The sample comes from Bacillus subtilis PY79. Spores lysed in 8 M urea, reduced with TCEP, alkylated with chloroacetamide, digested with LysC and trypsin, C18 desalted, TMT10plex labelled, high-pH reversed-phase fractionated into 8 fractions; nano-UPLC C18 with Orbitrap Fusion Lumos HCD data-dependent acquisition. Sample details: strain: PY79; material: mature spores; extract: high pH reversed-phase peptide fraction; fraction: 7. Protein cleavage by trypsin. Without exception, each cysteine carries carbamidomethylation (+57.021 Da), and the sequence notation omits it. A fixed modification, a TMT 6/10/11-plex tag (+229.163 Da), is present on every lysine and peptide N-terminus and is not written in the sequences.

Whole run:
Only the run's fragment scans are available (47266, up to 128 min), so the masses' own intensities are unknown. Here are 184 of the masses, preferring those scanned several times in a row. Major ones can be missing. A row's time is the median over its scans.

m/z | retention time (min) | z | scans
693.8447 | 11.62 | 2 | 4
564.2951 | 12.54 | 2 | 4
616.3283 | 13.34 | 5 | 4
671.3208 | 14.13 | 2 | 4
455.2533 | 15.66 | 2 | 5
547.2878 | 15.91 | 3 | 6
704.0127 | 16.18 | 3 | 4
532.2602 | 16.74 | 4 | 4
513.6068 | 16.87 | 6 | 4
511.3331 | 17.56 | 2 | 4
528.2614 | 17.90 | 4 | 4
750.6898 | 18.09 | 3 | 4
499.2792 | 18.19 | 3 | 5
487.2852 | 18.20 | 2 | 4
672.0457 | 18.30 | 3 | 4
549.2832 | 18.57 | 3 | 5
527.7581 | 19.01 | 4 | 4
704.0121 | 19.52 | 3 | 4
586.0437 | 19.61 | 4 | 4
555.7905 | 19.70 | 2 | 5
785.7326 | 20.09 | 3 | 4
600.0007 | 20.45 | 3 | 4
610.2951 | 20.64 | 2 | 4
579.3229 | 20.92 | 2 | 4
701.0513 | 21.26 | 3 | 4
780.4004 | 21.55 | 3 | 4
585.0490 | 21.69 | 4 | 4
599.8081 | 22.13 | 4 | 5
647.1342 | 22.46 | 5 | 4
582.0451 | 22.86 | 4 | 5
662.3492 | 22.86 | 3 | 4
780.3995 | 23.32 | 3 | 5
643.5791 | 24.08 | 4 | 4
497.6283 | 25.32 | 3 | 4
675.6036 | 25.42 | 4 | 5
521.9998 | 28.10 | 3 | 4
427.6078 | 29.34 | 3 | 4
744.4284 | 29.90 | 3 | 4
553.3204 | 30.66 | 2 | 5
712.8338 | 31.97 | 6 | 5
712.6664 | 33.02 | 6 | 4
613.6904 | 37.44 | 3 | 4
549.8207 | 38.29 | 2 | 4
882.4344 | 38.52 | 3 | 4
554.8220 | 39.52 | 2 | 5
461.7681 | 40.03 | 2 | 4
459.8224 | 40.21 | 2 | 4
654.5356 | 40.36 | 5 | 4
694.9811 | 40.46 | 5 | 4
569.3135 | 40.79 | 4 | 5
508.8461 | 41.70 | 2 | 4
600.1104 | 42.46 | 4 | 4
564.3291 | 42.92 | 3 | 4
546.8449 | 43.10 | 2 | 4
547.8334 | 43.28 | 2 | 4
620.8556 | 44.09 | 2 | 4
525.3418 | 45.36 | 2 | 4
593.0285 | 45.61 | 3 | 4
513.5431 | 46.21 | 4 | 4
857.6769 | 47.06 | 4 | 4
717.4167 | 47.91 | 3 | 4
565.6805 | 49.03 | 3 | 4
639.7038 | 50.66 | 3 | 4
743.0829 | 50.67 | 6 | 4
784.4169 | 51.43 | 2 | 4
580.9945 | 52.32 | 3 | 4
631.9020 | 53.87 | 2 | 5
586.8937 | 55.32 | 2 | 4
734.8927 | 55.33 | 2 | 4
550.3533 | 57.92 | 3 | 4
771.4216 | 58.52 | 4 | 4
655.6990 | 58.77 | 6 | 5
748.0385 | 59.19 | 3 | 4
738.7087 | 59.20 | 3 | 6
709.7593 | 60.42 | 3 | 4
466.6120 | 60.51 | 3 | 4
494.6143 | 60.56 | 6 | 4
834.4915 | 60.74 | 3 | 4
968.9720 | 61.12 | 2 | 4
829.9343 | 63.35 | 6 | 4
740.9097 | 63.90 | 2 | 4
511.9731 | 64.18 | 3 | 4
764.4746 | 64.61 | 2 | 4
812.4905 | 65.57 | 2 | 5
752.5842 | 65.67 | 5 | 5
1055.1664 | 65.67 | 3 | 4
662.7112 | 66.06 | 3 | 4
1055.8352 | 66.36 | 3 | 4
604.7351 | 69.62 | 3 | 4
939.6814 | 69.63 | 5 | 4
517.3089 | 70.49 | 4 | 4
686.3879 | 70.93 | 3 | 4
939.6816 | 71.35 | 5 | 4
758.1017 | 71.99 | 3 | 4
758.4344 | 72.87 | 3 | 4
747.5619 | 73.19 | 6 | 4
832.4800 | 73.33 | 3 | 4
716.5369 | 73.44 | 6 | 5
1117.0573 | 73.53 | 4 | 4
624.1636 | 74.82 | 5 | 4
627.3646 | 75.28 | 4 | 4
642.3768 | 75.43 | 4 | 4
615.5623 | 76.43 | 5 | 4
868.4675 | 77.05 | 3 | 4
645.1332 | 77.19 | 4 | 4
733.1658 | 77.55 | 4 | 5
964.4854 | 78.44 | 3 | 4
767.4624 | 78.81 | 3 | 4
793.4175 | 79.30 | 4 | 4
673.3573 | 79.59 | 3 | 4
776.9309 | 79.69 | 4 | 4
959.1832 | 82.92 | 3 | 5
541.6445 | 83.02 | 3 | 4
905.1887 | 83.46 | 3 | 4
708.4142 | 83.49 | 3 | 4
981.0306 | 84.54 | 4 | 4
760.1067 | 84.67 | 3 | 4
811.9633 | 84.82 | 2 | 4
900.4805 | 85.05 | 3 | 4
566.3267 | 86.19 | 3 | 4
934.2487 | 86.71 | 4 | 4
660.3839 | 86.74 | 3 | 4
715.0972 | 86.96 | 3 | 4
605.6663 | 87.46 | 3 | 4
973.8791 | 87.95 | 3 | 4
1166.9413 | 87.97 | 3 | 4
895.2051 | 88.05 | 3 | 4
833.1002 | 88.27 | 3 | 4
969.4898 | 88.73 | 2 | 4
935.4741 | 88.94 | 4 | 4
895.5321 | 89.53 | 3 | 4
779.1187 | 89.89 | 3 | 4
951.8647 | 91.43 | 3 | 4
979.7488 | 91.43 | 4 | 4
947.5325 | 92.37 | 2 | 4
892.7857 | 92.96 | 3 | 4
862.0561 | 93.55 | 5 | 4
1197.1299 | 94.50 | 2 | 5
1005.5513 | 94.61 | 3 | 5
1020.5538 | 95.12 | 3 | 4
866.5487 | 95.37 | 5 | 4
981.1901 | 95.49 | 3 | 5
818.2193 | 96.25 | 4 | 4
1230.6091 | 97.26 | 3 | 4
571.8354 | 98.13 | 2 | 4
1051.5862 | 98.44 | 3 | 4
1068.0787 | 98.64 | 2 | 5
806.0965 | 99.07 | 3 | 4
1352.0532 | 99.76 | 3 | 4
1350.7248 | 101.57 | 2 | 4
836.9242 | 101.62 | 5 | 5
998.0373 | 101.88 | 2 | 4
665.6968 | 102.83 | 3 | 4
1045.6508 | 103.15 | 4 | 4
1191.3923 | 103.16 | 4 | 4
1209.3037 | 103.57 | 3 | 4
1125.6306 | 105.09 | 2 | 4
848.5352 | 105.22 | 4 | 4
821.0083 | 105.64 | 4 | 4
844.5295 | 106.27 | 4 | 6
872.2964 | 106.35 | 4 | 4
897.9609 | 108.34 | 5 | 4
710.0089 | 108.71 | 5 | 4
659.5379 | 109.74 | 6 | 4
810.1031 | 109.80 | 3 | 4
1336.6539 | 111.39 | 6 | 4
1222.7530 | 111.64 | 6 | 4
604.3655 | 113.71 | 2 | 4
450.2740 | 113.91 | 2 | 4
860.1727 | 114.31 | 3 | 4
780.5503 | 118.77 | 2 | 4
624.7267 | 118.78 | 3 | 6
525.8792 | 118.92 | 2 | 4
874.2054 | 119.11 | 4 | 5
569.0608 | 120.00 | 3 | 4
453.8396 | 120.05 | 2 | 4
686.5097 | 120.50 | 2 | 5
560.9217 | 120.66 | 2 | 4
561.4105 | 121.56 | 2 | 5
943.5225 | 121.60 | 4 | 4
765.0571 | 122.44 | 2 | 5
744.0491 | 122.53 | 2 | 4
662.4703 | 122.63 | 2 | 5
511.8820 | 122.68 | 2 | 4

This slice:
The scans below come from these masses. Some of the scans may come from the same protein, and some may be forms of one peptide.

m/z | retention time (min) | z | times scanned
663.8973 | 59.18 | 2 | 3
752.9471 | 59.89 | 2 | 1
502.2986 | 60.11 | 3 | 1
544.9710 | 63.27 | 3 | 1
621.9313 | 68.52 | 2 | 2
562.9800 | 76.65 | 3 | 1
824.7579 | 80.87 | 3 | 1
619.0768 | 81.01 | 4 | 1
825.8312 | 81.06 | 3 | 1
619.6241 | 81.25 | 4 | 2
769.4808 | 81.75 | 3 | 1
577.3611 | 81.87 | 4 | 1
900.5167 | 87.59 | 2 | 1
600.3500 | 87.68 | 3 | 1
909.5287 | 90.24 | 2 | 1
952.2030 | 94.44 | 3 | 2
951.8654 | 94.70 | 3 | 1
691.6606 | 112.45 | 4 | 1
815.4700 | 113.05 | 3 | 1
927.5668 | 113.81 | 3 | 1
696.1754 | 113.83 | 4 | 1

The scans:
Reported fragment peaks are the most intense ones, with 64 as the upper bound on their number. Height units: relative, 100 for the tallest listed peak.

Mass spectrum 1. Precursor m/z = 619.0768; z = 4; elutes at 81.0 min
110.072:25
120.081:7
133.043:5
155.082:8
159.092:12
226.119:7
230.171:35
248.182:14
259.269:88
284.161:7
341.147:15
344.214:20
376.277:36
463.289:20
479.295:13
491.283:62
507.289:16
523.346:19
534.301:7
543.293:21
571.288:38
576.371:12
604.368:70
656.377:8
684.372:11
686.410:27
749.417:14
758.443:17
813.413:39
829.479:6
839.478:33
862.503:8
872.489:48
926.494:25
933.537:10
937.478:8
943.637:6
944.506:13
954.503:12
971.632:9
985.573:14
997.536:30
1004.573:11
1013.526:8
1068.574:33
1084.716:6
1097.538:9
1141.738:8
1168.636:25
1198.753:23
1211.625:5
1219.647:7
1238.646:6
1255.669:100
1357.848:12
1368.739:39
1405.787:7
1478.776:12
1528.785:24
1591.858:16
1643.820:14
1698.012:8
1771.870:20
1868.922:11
Fragment assignments: 376.277 [y1], 839.478 [y4], 954.503 [y5], 534.301 [y6^2], 1168.636 [y7], 1255.669 [y8], 1528.785 [y10], 1643.820 [y11], 1771.870 [y13], 1868.922 [y14], 344.214 [b1], 491.283 [b2], 604.368 [b3], 758.443 [b5], 829.479 [b6], 944.506 [b7], 937.478 [y5-NH3], 1238.646 [y8-NH3], 926.494 [b7-H2O], 463.289 [a2], 576.371 [a3], 155.082 [int(PG)], 226.119 [int(PGA)], 341.147 [int(PGAD)], 120.081 [imm(F)], 133.043 [imm(C(cam))], 230.171 [cleaved tag]
Peptide call: NFLPGADCLSTIDCFRK selected as M+1 (99%)

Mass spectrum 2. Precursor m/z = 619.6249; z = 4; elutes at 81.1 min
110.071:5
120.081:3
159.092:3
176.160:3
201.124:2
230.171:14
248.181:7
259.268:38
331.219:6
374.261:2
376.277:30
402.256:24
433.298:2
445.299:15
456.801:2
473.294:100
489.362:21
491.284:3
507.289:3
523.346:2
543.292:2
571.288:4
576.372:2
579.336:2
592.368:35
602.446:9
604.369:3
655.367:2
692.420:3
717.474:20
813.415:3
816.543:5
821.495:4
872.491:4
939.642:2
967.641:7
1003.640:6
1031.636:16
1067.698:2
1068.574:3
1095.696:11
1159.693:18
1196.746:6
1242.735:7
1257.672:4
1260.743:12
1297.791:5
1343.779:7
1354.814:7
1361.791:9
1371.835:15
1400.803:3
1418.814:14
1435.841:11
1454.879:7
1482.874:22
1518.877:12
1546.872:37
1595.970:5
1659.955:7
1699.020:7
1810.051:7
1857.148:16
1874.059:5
Fragment assignments: 376.277 [y1], 489.362 [y2], 602.446 [y3], 717.474 [y4], 816.543 [y5], 821.495 [b3], 1031.636 [b5], 1159.693 [b6], 1260.743 [b7], 1361.791 [b8], 1418.814 [b9], 1546.872 [b10], 1659.955 [b11], 1874.059 [b13], 456.801 [y6-NH3^2], 967.641 [b5-CH4SO], 1095.696 [b6-CH4SO], 1196.746 [b7-CH4SO], 1242.735 [b7-H2O], 1297.791 [b8-CH4SO], 1343.779 [b8-H2O], 1354.814 [b9-CH4SO], 1400.803 [b9-H2O], 1482.874 [b10-CH4SO], 1810.051 [b13-CH4SO], 1003.640 [a5], 1518.877 [a10], 230.171 [cleaved tag]
Peptide call: M[Oxidation]KSPIQTTGQLVDLIK (99%)

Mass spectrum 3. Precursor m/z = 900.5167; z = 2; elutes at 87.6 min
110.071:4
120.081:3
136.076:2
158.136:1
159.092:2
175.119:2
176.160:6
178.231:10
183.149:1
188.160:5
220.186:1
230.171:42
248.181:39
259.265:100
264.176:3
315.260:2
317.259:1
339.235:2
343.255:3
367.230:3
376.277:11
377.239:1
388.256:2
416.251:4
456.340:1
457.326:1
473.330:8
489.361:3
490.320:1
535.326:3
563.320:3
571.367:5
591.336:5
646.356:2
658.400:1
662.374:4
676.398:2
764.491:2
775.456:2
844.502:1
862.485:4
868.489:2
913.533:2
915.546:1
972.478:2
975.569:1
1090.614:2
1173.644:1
Fragment assignments: 376.277 [y1], 473.330 [y2], 343.255 [b1], 456.340 [b2], 571.367 [b3], 658.400 [b4], 862.485 [b6], 975.569 [b7], 315.260 [a1], 120.081 [imm(F)], 136.076 [imm(Y)], 230.171 [cleaved tag]
Peptide call: LLDSFGITSYPK selected as M+1 (85%)

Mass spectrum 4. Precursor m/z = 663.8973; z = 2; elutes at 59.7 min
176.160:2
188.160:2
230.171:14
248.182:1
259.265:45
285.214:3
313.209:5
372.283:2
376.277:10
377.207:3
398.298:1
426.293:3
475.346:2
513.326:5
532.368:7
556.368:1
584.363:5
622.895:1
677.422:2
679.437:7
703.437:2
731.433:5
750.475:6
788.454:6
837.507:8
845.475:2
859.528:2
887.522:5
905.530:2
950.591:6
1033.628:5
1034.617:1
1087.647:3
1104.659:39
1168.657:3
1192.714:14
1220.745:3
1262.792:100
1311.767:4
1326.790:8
Fragment assignments: 376.277 [y1], 475.346 [y2], 532.368 [y3], 679.437 [y4], 750.475 [y5], 837.507 [y6], 950.591 [y7], 377.207 [b1], 426.293 [b2-CH4SO], 513.326 [b3-CH4SO], 584.363 [b4-CH4SO], 731.433 [b5-CH4SO], 788.454 [b6-CH4SO], 887.522 [b7-CH4SO], 1326.790 [precursor], 230.171 [cleaved tag]
Peptide call: M[Oxidation]LSAFGVK (90%)

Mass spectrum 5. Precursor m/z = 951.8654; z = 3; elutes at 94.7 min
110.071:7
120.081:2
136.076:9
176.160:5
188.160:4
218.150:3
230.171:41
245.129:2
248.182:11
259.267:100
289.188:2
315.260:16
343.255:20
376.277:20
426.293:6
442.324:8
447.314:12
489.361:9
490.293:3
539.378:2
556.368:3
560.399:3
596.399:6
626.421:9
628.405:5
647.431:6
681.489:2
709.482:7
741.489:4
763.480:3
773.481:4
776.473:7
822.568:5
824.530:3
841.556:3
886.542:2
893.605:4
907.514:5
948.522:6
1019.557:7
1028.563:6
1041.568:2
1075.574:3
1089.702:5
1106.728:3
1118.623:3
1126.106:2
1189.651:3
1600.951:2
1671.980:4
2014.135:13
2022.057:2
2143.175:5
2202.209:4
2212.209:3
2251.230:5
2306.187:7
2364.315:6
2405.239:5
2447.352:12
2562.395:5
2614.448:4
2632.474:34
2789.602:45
Fragment assignments: 376.277 [y1], 447.314 [y2], 560.399 [y3], 647.431 [y4], 776.473 [y5], 948.522 [y7], 1019.557 [y8], 1118.623 [y9], 2251.230 [y20], 2364.315 [y21], 343.255 [b1], 490.293 [b2], 773.481 [b5], 2447.352 [y22-CH4SO], 426.293 [b2-CH4SO], 539.378 [b3-CH4SO], 596.399 [b4-CH4SO], 709.482 [b5-CH4SO], 822.568 [b6-CH4SO], 893.605 [b7-CH4SO], 1106.728 [b9-CH4SO], 1600.951 [b13-CH4SO], 1671.980 [b14-CH4SO], 2014.135 [b18-CH4SO], 2143.175 [b19-CH4SO], 315.260 [a1], 120.081 [imm(F)], 136.076 [imm(Y)], 230.171 [cleaved tag]
Peptide call: LM[Oxidation]LGILAGRPFYSAVAGDESIAK (99%)

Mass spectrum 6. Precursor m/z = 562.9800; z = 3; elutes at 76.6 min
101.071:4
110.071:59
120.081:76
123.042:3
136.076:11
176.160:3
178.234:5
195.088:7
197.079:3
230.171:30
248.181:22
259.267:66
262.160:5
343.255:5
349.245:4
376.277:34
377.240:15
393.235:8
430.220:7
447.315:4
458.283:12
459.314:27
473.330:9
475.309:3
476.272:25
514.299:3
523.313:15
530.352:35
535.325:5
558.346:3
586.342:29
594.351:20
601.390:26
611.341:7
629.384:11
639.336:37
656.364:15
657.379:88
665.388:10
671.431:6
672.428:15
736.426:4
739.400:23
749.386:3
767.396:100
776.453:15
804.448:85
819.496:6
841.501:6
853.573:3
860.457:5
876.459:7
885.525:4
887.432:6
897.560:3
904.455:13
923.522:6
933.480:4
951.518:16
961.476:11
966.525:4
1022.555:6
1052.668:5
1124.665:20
Fragment assignments: 376.277 [y1], 523.313 [y2], 262.160 [y2^2], 594.351 [y3], 665.388 [y4], 736.426 [y5], 343.255 [b1], 458.283 [b2], 586.342 [b3], 657.379 [b4], 804.448 [b5], 951.518 [b6], 1022.555 [b7], 459.314 [y2-CH4SO], 530.352 [y3-CH4SO], 601.390 [y4-CH4SO], 672.428 [y5-CH4SO], 819.496 [y6-CH4SO], 558.346 [a3], 629.384 [a4], 776.453 [a5], 923.522 [a6], 101.071 [imm(Q)], 120.081 [imm(F)], 230.171 [cleaved tag]
Peptide call: IDQAFFAAAM[Oxidation]K (99%)

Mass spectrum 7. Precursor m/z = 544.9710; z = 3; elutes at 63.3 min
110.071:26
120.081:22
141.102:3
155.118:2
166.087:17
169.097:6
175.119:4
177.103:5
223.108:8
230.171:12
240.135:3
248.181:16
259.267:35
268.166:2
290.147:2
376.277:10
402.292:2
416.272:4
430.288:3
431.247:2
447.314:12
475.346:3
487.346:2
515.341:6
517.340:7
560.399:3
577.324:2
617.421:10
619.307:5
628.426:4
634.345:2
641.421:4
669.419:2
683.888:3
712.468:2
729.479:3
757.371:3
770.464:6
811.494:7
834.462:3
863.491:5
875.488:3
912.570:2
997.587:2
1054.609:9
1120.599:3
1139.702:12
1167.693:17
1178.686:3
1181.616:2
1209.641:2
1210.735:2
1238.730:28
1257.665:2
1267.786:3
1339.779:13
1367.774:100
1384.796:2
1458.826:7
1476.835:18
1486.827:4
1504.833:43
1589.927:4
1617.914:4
Fragment assignments: 175.119 [y1], 290.147 [y2], 619.307 [y5], 416.272 [b2], 515.341 [b3], 628.426 [b4], 729.479 [b5], 487.346 [a3], 110.071 [imm(H)], 120.081 [imm(F)], 230.171 [cleaved tag]
Peptide call: VSVITFHSLEDR selected as M+1 (80%)

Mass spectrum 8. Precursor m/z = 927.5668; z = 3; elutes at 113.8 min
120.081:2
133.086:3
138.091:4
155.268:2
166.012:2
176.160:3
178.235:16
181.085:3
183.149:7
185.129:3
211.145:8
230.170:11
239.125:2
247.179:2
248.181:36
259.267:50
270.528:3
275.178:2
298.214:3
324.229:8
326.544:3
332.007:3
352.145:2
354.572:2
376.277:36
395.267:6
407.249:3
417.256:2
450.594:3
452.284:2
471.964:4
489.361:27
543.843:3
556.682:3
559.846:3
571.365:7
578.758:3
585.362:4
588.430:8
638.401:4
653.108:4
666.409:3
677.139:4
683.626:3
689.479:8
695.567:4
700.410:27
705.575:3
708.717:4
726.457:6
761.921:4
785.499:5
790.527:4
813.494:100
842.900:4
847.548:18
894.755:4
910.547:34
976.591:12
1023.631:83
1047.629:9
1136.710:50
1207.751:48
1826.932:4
Fragment assignments: 376.277 [y1], 489.361 [y2], 588.430 [y3], 689.479 [y4], 790.527 [y5], 847.548 [y6], 976.591 [y7], 1047.629 [y8], 571.365 [b3], 700.410 [b4], 813.494 [b5], 910.547 [b6], 1023.631 [b7], 1136.710 [b8], 1207.751 [b9], 785.499 [a5], 183.149 [int(IP-CO)], 185.129 [int(IA)], 211.145 [int(IP)], 298.214 [int(IIA)], 324.229 [int(IPI)], 395.267 [int(PIIA)], 230.170 [cleaved tag]
Peptide call: LIDEIPIIALLATQAEGTTVIK (99%)

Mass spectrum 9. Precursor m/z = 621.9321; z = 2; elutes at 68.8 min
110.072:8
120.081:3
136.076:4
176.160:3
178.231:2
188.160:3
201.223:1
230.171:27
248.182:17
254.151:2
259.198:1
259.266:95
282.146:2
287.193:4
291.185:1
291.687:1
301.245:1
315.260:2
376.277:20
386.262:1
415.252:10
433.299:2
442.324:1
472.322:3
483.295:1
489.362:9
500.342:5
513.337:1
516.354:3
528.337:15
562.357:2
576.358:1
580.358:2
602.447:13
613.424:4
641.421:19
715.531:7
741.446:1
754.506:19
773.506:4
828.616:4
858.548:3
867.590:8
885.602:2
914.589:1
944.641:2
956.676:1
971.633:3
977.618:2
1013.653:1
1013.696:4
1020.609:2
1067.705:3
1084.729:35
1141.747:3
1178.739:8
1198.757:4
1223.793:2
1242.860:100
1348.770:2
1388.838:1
Fragment assignments: 376.277 [y1], 489.362 [y2], 602.447 [y3], 715.531 [y4], 828.616 [y5], 956.676 [y6], 287.193 [b1], 415.252 [b2], 528.337 [b3], 641.421 [b4], 754.506 [b5], 867.590 [b6], 259.198 [a1], 500.342 [a3], 613.424 [precursor-NH3^2], 1242.860 [precursor], 230.171 [cleaved tag]
Peptide call: GQLILIK (99%)

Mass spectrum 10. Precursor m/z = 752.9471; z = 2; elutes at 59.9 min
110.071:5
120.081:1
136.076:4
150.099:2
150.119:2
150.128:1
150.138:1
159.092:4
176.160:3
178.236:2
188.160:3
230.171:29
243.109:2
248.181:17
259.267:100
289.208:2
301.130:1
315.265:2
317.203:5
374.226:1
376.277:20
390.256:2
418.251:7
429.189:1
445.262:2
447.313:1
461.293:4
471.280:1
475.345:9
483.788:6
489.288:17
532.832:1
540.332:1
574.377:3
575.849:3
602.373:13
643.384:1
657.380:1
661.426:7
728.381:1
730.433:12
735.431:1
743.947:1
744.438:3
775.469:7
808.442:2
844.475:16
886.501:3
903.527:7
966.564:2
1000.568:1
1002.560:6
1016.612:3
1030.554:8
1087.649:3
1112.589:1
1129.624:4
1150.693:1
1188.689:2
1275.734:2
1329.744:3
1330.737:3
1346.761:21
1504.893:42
Fragment assignments: 376.277 [y1], 475.345 [y2], 661.426 [y3], 775.469 [y4], 903.527 [y5], 1016.612 [y6], 1087.649 [y7], 1188.689 [y8], 317.203 [b1], 418.251 [b2], 489.288 [b3], 602.373 [b4], 730.433 [b5], 844.475 [b6], 1030.554 [b7], 1129.624 [b8], 886.501 [y5-NH3], 471.280 [b3-H2O], 1112.589 [b8-NH3], 289.208 [a1], 390.256 [a2], 461.293 [a3], 574.377 [a4], 1002.560 [a7], 743.947 [precursor-H2O^2], 744.438 [precursor-NH3^2], 1504.893 [precursor], 429.189 [int(QNW)], 159.092 [imm(W)], 230.171 [cleaved tag]
Peptide call: STAIQNWVK (99%)

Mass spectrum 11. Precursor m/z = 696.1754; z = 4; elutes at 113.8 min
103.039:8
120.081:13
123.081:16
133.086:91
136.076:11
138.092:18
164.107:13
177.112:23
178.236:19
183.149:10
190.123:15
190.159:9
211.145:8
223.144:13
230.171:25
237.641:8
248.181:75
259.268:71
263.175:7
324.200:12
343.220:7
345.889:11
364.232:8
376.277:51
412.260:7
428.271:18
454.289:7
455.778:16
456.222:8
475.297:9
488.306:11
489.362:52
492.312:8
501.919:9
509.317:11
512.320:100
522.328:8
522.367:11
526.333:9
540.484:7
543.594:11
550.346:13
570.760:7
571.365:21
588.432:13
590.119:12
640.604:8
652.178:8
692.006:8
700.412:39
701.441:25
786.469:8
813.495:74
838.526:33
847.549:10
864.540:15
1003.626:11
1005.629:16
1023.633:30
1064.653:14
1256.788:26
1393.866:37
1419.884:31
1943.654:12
Fragment assignments: 376.277 [y1], 489.362 [y2], 588.432 [y3], 847.549 [y6], 571.365 [b3], 700.412 [b4], 813.495 [b5], 1023.633 [b7], 1005.629 [b7-H2O], 230.171 [cleaved tag]
Peptide call: LIDEIPIIALLATQAEGTTVIK selected as M+1 (90%)

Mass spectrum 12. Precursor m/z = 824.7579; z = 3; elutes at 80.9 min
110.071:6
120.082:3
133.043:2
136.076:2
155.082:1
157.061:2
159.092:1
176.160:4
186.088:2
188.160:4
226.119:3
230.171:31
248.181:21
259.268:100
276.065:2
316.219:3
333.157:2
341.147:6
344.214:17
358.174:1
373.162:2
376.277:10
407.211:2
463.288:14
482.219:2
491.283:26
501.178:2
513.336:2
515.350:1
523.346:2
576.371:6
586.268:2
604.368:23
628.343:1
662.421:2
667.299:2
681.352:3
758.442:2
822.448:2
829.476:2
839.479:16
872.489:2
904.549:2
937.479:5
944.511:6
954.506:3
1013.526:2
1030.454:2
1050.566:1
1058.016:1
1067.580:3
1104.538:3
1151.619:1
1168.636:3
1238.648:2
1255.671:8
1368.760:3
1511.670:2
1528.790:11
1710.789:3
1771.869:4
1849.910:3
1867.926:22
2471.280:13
Fragment assignments: 376.277 [y1], 839.479 [y4], 954.506 [y5], 1168.636 [y7], 1255.671 [y8], 628.343 [y8^2], 1368.760 [y9], 1528.790 [y10], 1771.869 [y13], 344.214 [b1], 491.283 [b2], 604.368 [b3], 758.442 [b5], 829.476 [b6], 944.511 [b7], 1104.538 [b8], 515.350 [y2-NH3], 662.421 [y3-NH3], 822.448 [y4-NH3], 937.479 [y5-NH3], 1050.566 [y6-NH3], 1151.619 [y7-NH3], 1238.648 [y8-NH3], 316.219 [a1], 463.288 [a2], 576.371 [a3], 155.082 [int(PG)], 226.119 [int(PGA)], 276.065 [int(DC)], 341.147 [int(PGAD)], 501.178 [int(PGADC)], 120.082 [imm(F)], 133.043 [imm(C(cam))], 230.171 [cleaved tag]
Peptide call: NFLPGADCLSTIDCFRK (90%)

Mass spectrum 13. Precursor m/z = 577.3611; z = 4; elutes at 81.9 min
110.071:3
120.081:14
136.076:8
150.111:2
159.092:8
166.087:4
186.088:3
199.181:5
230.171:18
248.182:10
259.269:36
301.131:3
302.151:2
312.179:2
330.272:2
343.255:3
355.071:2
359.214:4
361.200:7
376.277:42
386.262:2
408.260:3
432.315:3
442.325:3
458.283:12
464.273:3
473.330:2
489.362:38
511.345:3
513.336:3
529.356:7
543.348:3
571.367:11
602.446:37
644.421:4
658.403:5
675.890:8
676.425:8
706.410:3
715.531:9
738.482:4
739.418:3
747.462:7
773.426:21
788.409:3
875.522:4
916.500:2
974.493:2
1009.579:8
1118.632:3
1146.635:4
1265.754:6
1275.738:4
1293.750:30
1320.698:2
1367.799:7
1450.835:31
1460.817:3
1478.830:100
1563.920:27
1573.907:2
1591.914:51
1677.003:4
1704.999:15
Against scan 9, the neutral mass is about 1063.57 Da heavier. Recurring here: that scan's y1, y2, y3 and y4. Shifted by that mass: scan 9's b2 to 1478.830 (b9 here), b3 to 1591.914 (b10 here), b4 to 1704.999 (b11 here).
Fragment assignments: 376.277 [y1], 489.362 [y2], 602.446 [y3], 715.531 [y4], 359.214 [b1], 458.283 [b2], 571.367 [b3], 658.403 [b4], 773.426 [b5], 1293.750 [b7], 675.890 [b8^2], 1478.830 [b9], 1591.914 [b10], 1704.999 [b11], 1275.738 [b7-H2O], 1460.817 [b9-H2O], 1573.907 [b10-H2O], 1265.754 [a7], 1450.835 [a9], 1563.920 [a10], 1677.003 [a11], 186.088 [int(GQ)], 543.348 [int(KGQ)], 706.410 [int(YKGQ)], 136.076 [imm(Y)], 230.171 [cleaved tag]
Peptide call: EVLSDYKGQLILIK (99%)

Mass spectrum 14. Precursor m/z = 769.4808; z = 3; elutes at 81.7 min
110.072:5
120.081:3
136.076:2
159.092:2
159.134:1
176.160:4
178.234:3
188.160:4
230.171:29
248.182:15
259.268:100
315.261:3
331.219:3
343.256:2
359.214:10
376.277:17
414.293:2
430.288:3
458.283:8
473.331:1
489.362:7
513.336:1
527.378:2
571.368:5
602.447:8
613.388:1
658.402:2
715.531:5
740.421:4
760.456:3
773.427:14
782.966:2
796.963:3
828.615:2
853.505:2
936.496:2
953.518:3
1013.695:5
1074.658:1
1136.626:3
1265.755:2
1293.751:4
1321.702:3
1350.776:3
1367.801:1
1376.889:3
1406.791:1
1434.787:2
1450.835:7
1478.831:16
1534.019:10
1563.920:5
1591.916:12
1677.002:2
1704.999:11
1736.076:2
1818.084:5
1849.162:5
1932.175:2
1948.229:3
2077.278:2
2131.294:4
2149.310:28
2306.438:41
The same neutral mass as scan 13, at another charge and at about the same time. Recurring here: scan 13's b7, b9, b10, b11, y1, y2, y3 and y4.
Fragment assignments: 376.277 [y1], 489.362 [y2], 602.447 [y3], 715.531 [y4], 828.615 [y5], 1013.695 [y7], 1534.019 [y9], 1736.076 [y11], 1849.162 [y12], 1948.229 [y13], 359.214 [b1], 458.283 [b2], 571.368 [b3], 658.402 [b4], 773.427 [b5], 936.496 [b6], 1293.751 [b7], 1350.776 [b8], 1478.831 [b9], 1591.916 [b10], 1704.999 [b11], 1818.084 [b12], 331.219 [a1], 430.288 [a2], 1265.755 [a7], 1450.835 [a9], 1563.920 [a10], 1677.002 [a11], 2306.438 [precursor], 136.076 [imm(Y)], 230.171 [cleaved tag]
Peptide call: EVLSDYKGQLILIK (99%)

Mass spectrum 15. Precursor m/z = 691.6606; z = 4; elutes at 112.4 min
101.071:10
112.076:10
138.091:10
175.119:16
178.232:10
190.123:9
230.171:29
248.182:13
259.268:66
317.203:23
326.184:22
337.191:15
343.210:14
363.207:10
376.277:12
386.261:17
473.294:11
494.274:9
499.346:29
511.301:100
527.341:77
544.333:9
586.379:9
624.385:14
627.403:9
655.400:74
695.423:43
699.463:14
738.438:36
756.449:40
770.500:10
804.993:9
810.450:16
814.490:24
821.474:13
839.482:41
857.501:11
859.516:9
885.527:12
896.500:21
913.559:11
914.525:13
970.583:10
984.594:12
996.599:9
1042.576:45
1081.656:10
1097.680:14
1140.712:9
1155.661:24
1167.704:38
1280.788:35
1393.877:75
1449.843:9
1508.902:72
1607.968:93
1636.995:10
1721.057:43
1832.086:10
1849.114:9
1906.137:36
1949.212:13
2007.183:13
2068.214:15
Fragment assignments: 175.119 [y1], 343.210 [y3], 511.301 [y5], 624.385 [y6], 695.423 [y7], 810.450 [y8], 1167.704 [y9], 1280.788 [y10], 1393.877 [y11], 1508.902 [y12], 1607.968 [y13], 1721.057 [y14], 1849.114 [y15], 1906.137 [y16], 2007.183 [y17], 317.203 [b1], 527.341 [b3], 655.400 [b4], 756.449 [b5], 857.501 [b6], 914.525 [b7], 1042.576 [b8], 1155.661 [b9], 2068.214 [b15], 326.184 [y3-NH3], 494.274 [y5-NH3], 1832.086 [y15-NH3], 738.438 [b5-H2O], 839.482 [b6-H2O], 896.500 [b7-H2O], 386.261 [a2], 499.346 [a3], 627.403 [a4], 337.191 [int(PAPA)], 473.294 [int(KD)], 544.333 [int(KDA)], 586.379 [int(IKD)], 699.463 [int(DLIK)], 101.071 [imm(Q)], 230.171 [cleaved tag]
Peptide call: SPIQTTGQLVDLIKDAIPAPAR selected as M+1 (99%)

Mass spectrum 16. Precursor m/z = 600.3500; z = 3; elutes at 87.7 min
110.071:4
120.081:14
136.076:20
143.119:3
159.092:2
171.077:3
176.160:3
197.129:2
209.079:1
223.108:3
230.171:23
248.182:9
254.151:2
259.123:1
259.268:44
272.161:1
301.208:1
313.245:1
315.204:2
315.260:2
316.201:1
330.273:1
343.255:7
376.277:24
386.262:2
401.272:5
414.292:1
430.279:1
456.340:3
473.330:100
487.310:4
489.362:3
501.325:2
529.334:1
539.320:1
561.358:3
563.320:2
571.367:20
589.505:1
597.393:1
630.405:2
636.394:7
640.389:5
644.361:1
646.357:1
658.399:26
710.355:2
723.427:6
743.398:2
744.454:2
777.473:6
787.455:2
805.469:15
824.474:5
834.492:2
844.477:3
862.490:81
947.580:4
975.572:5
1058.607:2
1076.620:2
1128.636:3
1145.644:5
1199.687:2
Fragment assignments: 376.277 [y1], 473.330 [y2], 636.394 [y3], 723.427 [y4], 824.474 [y5], 343.255 [b1], 456.340 [b2], 571.367 [b3], 658.399 [b4], 805.469 [b5], 862.490 [b6], 975.572 [b7], 1076.620 [b8], 640.389 [b4-H2O], 787.455 [b5-H2O], 844.477 [b6-H2O], 1058.607 [b8-H2O], 1145.644 [b9-H2O], 315.260 [a1], 630.405 [a4], 777.473 [a5], 834.492 [a6], 947.580 [a7], 254.151 [int(GIT-H2O)], 272.161 [int(GIT)], 120.081 [imm(F)], 136.076 [imm(Y)], 230.171 [cleaved tag]
Peptide call: LLDSFGITSYPK (99%)

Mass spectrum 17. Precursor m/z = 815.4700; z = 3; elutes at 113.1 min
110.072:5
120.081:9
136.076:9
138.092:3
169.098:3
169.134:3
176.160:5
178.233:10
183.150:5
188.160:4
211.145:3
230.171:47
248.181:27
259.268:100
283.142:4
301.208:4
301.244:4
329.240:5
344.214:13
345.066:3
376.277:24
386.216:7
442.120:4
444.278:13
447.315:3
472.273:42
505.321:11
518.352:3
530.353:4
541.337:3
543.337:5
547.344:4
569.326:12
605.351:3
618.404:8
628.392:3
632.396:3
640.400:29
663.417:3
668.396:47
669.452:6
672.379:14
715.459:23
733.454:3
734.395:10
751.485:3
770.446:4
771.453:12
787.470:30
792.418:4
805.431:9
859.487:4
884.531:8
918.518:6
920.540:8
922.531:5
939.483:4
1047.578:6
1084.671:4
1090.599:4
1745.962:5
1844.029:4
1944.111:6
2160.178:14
Fragment assignments: 386.216 [y4], 1084.671 [y8], 329.240 [b1], 605.351 [b3], 734.395 [b4], 805.431 [b5], 918.518 [b6], 301.244 [a1], 120.081 [imm(F)], 230.171 [cleaved tag]
Peptide call: VFEEALEQAIEVLKPGGR selected as M+1 (85%)

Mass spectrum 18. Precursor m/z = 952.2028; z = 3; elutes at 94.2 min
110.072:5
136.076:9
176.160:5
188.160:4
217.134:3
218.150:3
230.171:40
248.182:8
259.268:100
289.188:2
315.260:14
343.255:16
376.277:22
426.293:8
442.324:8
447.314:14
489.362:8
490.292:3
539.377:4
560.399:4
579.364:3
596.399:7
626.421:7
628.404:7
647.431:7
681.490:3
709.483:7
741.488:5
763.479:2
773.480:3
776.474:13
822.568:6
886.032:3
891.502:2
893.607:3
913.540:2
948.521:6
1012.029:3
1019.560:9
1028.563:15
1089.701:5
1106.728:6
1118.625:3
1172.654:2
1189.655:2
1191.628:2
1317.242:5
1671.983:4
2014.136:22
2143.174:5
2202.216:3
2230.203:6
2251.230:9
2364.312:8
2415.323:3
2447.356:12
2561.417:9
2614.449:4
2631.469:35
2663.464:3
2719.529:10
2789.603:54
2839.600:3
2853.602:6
Fragment assignments: 376.277 [y1], 447.314 [y2], 560.399 [y3], 647.431 [y4], 776.474 [y5], 891.502 [y6], 948.521 [y7], 1019.560 [y8], 1118.625 [y9], 2251.230 [y20], 2364.312 [y21], 343.255 [b1], 490.292 [b2], 773.480 [b5], 2447.356 [y22-CH4SO], 426.293 [b2-CH4SO], 539.377 [b3-CH4SO], 596.399 [b4-CH4SO], 709.483 [b5-CH4SO], 822.568 [b6-CH4SO], 893.607 [b7-CH4SO], 1106.728 [b9-CH4SO], 1671.983 [b14-CH4SO], 2014.136 [b18-CH4SO], 2143.174 [b19-CH4SO], 2230.203 [b20-CH4SO], 315.260 [a1], 2853.602 [precursor], 136.076 [imm(Y)], 230.171 [cleaved tag]
Peptide call: LM[Oxidation]LGILAGRPFYSAVAGDESIAK selected as M+1 (90%)

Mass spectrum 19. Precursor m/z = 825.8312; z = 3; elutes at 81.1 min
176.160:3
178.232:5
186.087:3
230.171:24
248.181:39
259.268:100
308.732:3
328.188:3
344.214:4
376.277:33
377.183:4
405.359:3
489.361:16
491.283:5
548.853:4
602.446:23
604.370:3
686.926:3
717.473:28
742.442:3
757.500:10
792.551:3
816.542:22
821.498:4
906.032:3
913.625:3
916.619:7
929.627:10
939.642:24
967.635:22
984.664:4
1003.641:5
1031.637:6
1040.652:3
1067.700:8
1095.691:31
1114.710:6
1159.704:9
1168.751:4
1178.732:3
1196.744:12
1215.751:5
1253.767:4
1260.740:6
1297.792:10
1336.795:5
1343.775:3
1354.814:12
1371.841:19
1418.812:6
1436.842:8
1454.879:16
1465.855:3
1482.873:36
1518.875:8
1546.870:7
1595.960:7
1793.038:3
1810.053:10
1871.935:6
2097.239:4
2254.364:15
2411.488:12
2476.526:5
The same neutral mass as scan 2, at another charge and at about the same time. Recurring here: scan 2's b7, b9, b10, y1, y2, y3, y4 and y5.
Fragment assignments: 376.277 [y1], 489.361 [y2], 602.446 [y3], 717.473 [y4], 816.542 [y5], 929.627 [y6], 1114.710 [y8], 1215.751 [y9], 821.498 [b3], 1031.637 [b5], 1159.704 [b6], 1260.740 [b7], 1418.812 [b9], 1546.870 [b10], 1040.652 [y7-NH3], 548.853 [y8-H2O^2], 757.500 [b3-CH4SO], 967.635 [b5-CH4SO], 1095.691 [b6-CH4SO], 1196.744 [b7-CH4SO], 1297.792 [b8-CH4SO], 1343.775 [b8-H2O], 1354.814 [b9-CH4SO], 1482.873 [b10-CH4SO], 1595.960 [b11-CH4SO], 1810.053 [b13-CH4SO], 1003.641 [a5], 1518.875 [a10], 328.188 [int(LVD)], 230.171 [cleaved tag]
Peptide call: M[Oxidation]KSPIQTTGQLVDLIK (99%)

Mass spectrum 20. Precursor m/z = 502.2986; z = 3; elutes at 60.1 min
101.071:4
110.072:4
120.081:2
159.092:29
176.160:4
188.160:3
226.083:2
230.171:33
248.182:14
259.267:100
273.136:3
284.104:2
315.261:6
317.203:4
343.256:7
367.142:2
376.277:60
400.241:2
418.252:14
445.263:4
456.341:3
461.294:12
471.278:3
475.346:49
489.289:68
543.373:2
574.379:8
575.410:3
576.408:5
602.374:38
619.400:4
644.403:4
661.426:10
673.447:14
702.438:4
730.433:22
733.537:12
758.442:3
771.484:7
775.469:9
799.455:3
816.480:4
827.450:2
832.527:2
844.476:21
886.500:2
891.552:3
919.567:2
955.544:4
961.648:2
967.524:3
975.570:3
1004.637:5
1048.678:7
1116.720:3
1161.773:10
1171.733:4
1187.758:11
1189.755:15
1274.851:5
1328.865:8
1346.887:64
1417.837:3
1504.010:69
The same neutral mass as scan 10, in a different charge state and at about the same time. Shared peaks include scan 10's b3, b4, b5, b6, y1, y2, y3 and y4.
Fragment assignments: 376.277 [y1], 475.346 [y2], 661.426 [y3], 775.469 [y4], 317.203 [b1], 418.252 [b2], 489.289 [b3], 602.374 [b4], 730.433 [b5], 844.476 [b6], 644.403 [y3-NH3], 758.442 [y4-NH3], 886.500 [y5-NH3], 400.241 [b2-H2O], 471.278 [b3-H2O], 827.450 [b6-NH3], 461.294 [a3], 574.379 [a4], 702.438 [a5], 816.480 [a6], 101.071 [imm(Q)], 159.092 [imm(W)], 230.171 [cleaved tag]
Peptide call: STAIQNWVK (99%)
Looks chimeric with: LLSLDKK (3+), giving 456.341 [b2], 543.373 [b3], 733.537 [y2], 771.484 [b5], 961.648 [y4], 1048.678 [y5], 1161.773 [y6]

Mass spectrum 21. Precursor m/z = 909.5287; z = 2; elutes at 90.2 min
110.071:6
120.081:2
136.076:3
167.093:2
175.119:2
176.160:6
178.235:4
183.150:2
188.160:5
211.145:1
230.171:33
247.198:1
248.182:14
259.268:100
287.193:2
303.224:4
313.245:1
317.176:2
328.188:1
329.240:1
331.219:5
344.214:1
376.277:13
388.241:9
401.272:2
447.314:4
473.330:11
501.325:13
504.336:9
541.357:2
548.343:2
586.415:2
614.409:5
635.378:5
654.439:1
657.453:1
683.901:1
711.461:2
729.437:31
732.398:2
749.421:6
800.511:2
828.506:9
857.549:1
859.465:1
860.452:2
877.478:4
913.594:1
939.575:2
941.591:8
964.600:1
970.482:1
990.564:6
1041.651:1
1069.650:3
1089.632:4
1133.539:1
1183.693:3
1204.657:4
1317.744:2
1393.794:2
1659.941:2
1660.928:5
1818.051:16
Fragment assignments: 376.277 [y1], 447.314 [y2], 504.336 [y3], 635.378 [y4], 749.421 [y5], 877.478 [y6], 990.564 [y7], 1089.632 [y8], 1204.657 [y9], 1317.744 [y10], 331.219 [b1], 388.241 [b2], 501.325 [b3], 614.409 [b4], 729.437 [b5], 828.506 [b6], 941.591 [b7], 1069.650 [b8], 1183.693 [b9], 732.398 [y5-NH3], 860.452 [y6-NH3], 303.224 [a1], 473.330 [a3], 586.415 [a4], 800.511 [a6], 913.594 [a7], 1041.651 [a8], 1818.051 [precursor], 328.188 [int(IDV)], 230.171 [cleaved tag]
Peptide call: TGIIDVLQNMGAK (99%)

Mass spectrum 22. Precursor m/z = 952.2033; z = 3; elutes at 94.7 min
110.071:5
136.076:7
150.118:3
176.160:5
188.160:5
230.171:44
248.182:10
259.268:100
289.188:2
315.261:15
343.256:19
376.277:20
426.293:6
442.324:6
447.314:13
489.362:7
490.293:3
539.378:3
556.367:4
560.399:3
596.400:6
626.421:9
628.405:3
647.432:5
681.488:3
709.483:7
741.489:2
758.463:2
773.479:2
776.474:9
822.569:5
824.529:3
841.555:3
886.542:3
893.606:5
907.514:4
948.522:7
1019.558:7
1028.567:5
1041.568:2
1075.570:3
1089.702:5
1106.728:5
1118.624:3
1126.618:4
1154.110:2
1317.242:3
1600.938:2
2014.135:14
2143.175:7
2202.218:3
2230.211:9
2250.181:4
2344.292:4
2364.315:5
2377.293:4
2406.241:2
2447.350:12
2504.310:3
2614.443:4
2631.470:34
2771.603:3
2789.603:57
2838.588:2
Fragment assignments: 376.277 [y1], 447.314 [y2], 560.399 [y3], 647.432 [y4], 776.474 [y5], 948.522 [y7], 1019.558 [y8], 1118.624 [y9], 2364.315 [y21], 343.256 [b1], 490.293 [b2], 773.479 [b5], 758.463 [y5-H2O], 2447.350 [y22-CH4SO], 426.293 [b2-CH4SO], 539.378 [b3-CH4SO], 596.400 [b4-CH4SO], 709.483 [b5-CH4SO], 822.569 [b6-CH4SO], 893.606 [b7-CH4SO], 1106.728 [b9-CH4SO], 1600.938 [b13-CH4SO], 2014.135 [b18-CH4SO], 2143.175 [b19-CH4SO], 2230.211 [b20-CH4SO], 315.261 [a1], 136.076 [imm(Y)], 230.171 [cleaved tag]
Peptide call: LM[Oxidation]LGILAGRPFYSAVAGDESIAK selected as M+1 (85%)

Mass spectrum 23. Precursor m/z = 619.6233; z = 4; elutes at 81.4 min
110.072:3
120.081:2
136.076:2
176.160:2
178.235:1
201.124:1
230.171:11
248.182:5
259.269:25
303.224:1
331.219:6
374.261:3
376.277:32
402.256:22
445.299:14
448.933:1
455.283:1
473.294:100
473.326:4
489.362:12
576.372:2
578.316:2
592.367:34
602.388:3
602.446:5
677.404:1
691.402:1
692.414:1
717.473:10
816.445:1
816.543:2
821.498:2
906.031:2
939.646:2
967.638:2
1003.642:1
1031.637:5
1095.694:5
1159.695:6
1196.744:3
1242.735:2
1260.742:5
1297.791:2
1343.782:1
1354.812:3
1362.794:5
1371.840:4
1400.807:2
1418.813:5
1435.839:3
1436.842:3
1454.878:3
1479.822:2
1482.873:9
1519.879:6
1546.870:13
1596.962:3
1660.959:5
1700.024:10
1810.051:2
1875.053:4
Same precursor as scan 2 and at about the same time. Shared peaks include scan 2's b7, b9, b10, y1, y2, y3, y4 and y5.
Fragment assignments: 376.277 [y1], 489.362 [y2], 602.446 [y3], 717.473 [y4], 816.543 [y5], 821.498 [b3], 1031.637 [b5], 1159.695 [b6], 1260.742 [b7], 1418.813 [b9], 1546.870 [b10], 967.638 [b5-CH4SO], 1095.694 [b6-CH4SO], 1196.744 [b7-CH4SO], 1242.735 [b7-H2O], 1297.791 [b8-CH4SO], 1343.782 [b8-H2O], 1354.812 [b9-CH4SO], 1400.807 [b9-H2O], 1482.873 [b10-CH4SO], 1810.051 [b13-CH4SO], 1003.642 [a5], 230.171 [cleaved tag]
Peptide call: M[Oxidation]KSPIQTTGQLVDLIK (99%)

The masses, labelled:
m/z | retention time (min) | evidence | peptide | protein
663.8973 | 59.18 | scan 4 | M[Oxidation]LSAFGVK | aroA
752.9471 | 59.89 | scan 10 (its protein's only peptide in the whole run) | STAIQNWVK | ykrK (rests on one peptide)
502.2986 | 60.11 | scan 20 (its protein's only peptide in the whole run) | STAIQNWVK | ykrK (rests on one peptide)
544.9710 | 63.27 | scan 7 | VSVITFHSLEDR selected as M+1 (uncertain) | rsmH, if the peptide is right
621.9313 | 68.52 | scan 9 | GQLILIK | rsmH
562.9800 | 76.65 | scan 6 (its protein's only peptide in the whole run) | IDQAFFAAAM[Oxidation]K | ydcH (rests on one peptide)
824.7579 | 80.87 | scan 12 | NFLPGADCLSTIDCFRK | aroA
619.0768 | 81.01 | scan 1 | NFLPGADCLSTIDCFRK selected as M+1 | aroA
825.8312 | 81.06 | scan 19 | M[Oxidation]KSPIQTTGQLVDLIK | rsmH
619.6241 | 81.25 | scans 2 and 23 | M[Oxidation]KSPIQTTGQLVDLIK | rsmH
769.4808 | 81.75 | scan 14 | EVLSDYKGQLILIK | rsmH
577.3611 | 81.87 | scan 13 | EVLSDYKGQLILIK | rsmH
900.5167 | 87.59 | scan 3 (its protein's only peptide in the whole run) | LLDSFGITSYPK selected as M+1 | ligd (rests on one peptide)
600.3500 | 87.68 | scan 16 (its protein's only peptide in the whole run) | LLDSFGITSYPK | ligd (rests on one peptide)
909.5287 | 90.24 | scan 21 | TGIIDVLQNMGAK | aroA
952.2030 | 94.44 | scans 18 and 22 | LM[Oxidation]LGILAGRPFYSAVAGDESIAK selected as M+1 | aroA
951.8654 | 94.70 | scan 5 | LM[Oxidation]LGILAGRPFYSAVAGDESIAK | aroA
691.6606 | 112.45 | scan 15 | SPIQTTGQLVDLIKDAIPAPAR selected as M+1 | rsmH
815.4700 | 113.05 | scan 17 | VFEEALEQAIEVLKPGGR selected as M+1 | rsmH
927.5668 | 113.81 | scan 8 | LIDEIPIIALLATQAEGTTVIK | aroA
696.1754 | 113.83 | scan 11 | LIDEIPIIALLATQAEGTTVIK selected as M+1 | aroA

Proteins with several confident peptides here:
- Scans 1, 4, 5, 8, 11, 12, 18, 21 and 22: 5 peptides of 3-phosphoshikimate 1-carboxyvinyltransferase (aroA, P20691). These scans cover residues 40-56, 96-118, 197-204, 261-273 and 310-331 of its 428 residues.
- Scans 2, 9, 13, 14, 15, 17, 19 and 23: 5 peptides of Ribosomal RNA small subunit methyltransferase H (rsmH, Q07876). These scans cover residues 63-76, 172-195 and 219-236 of its 311 residues. Scan 7 may belong here too.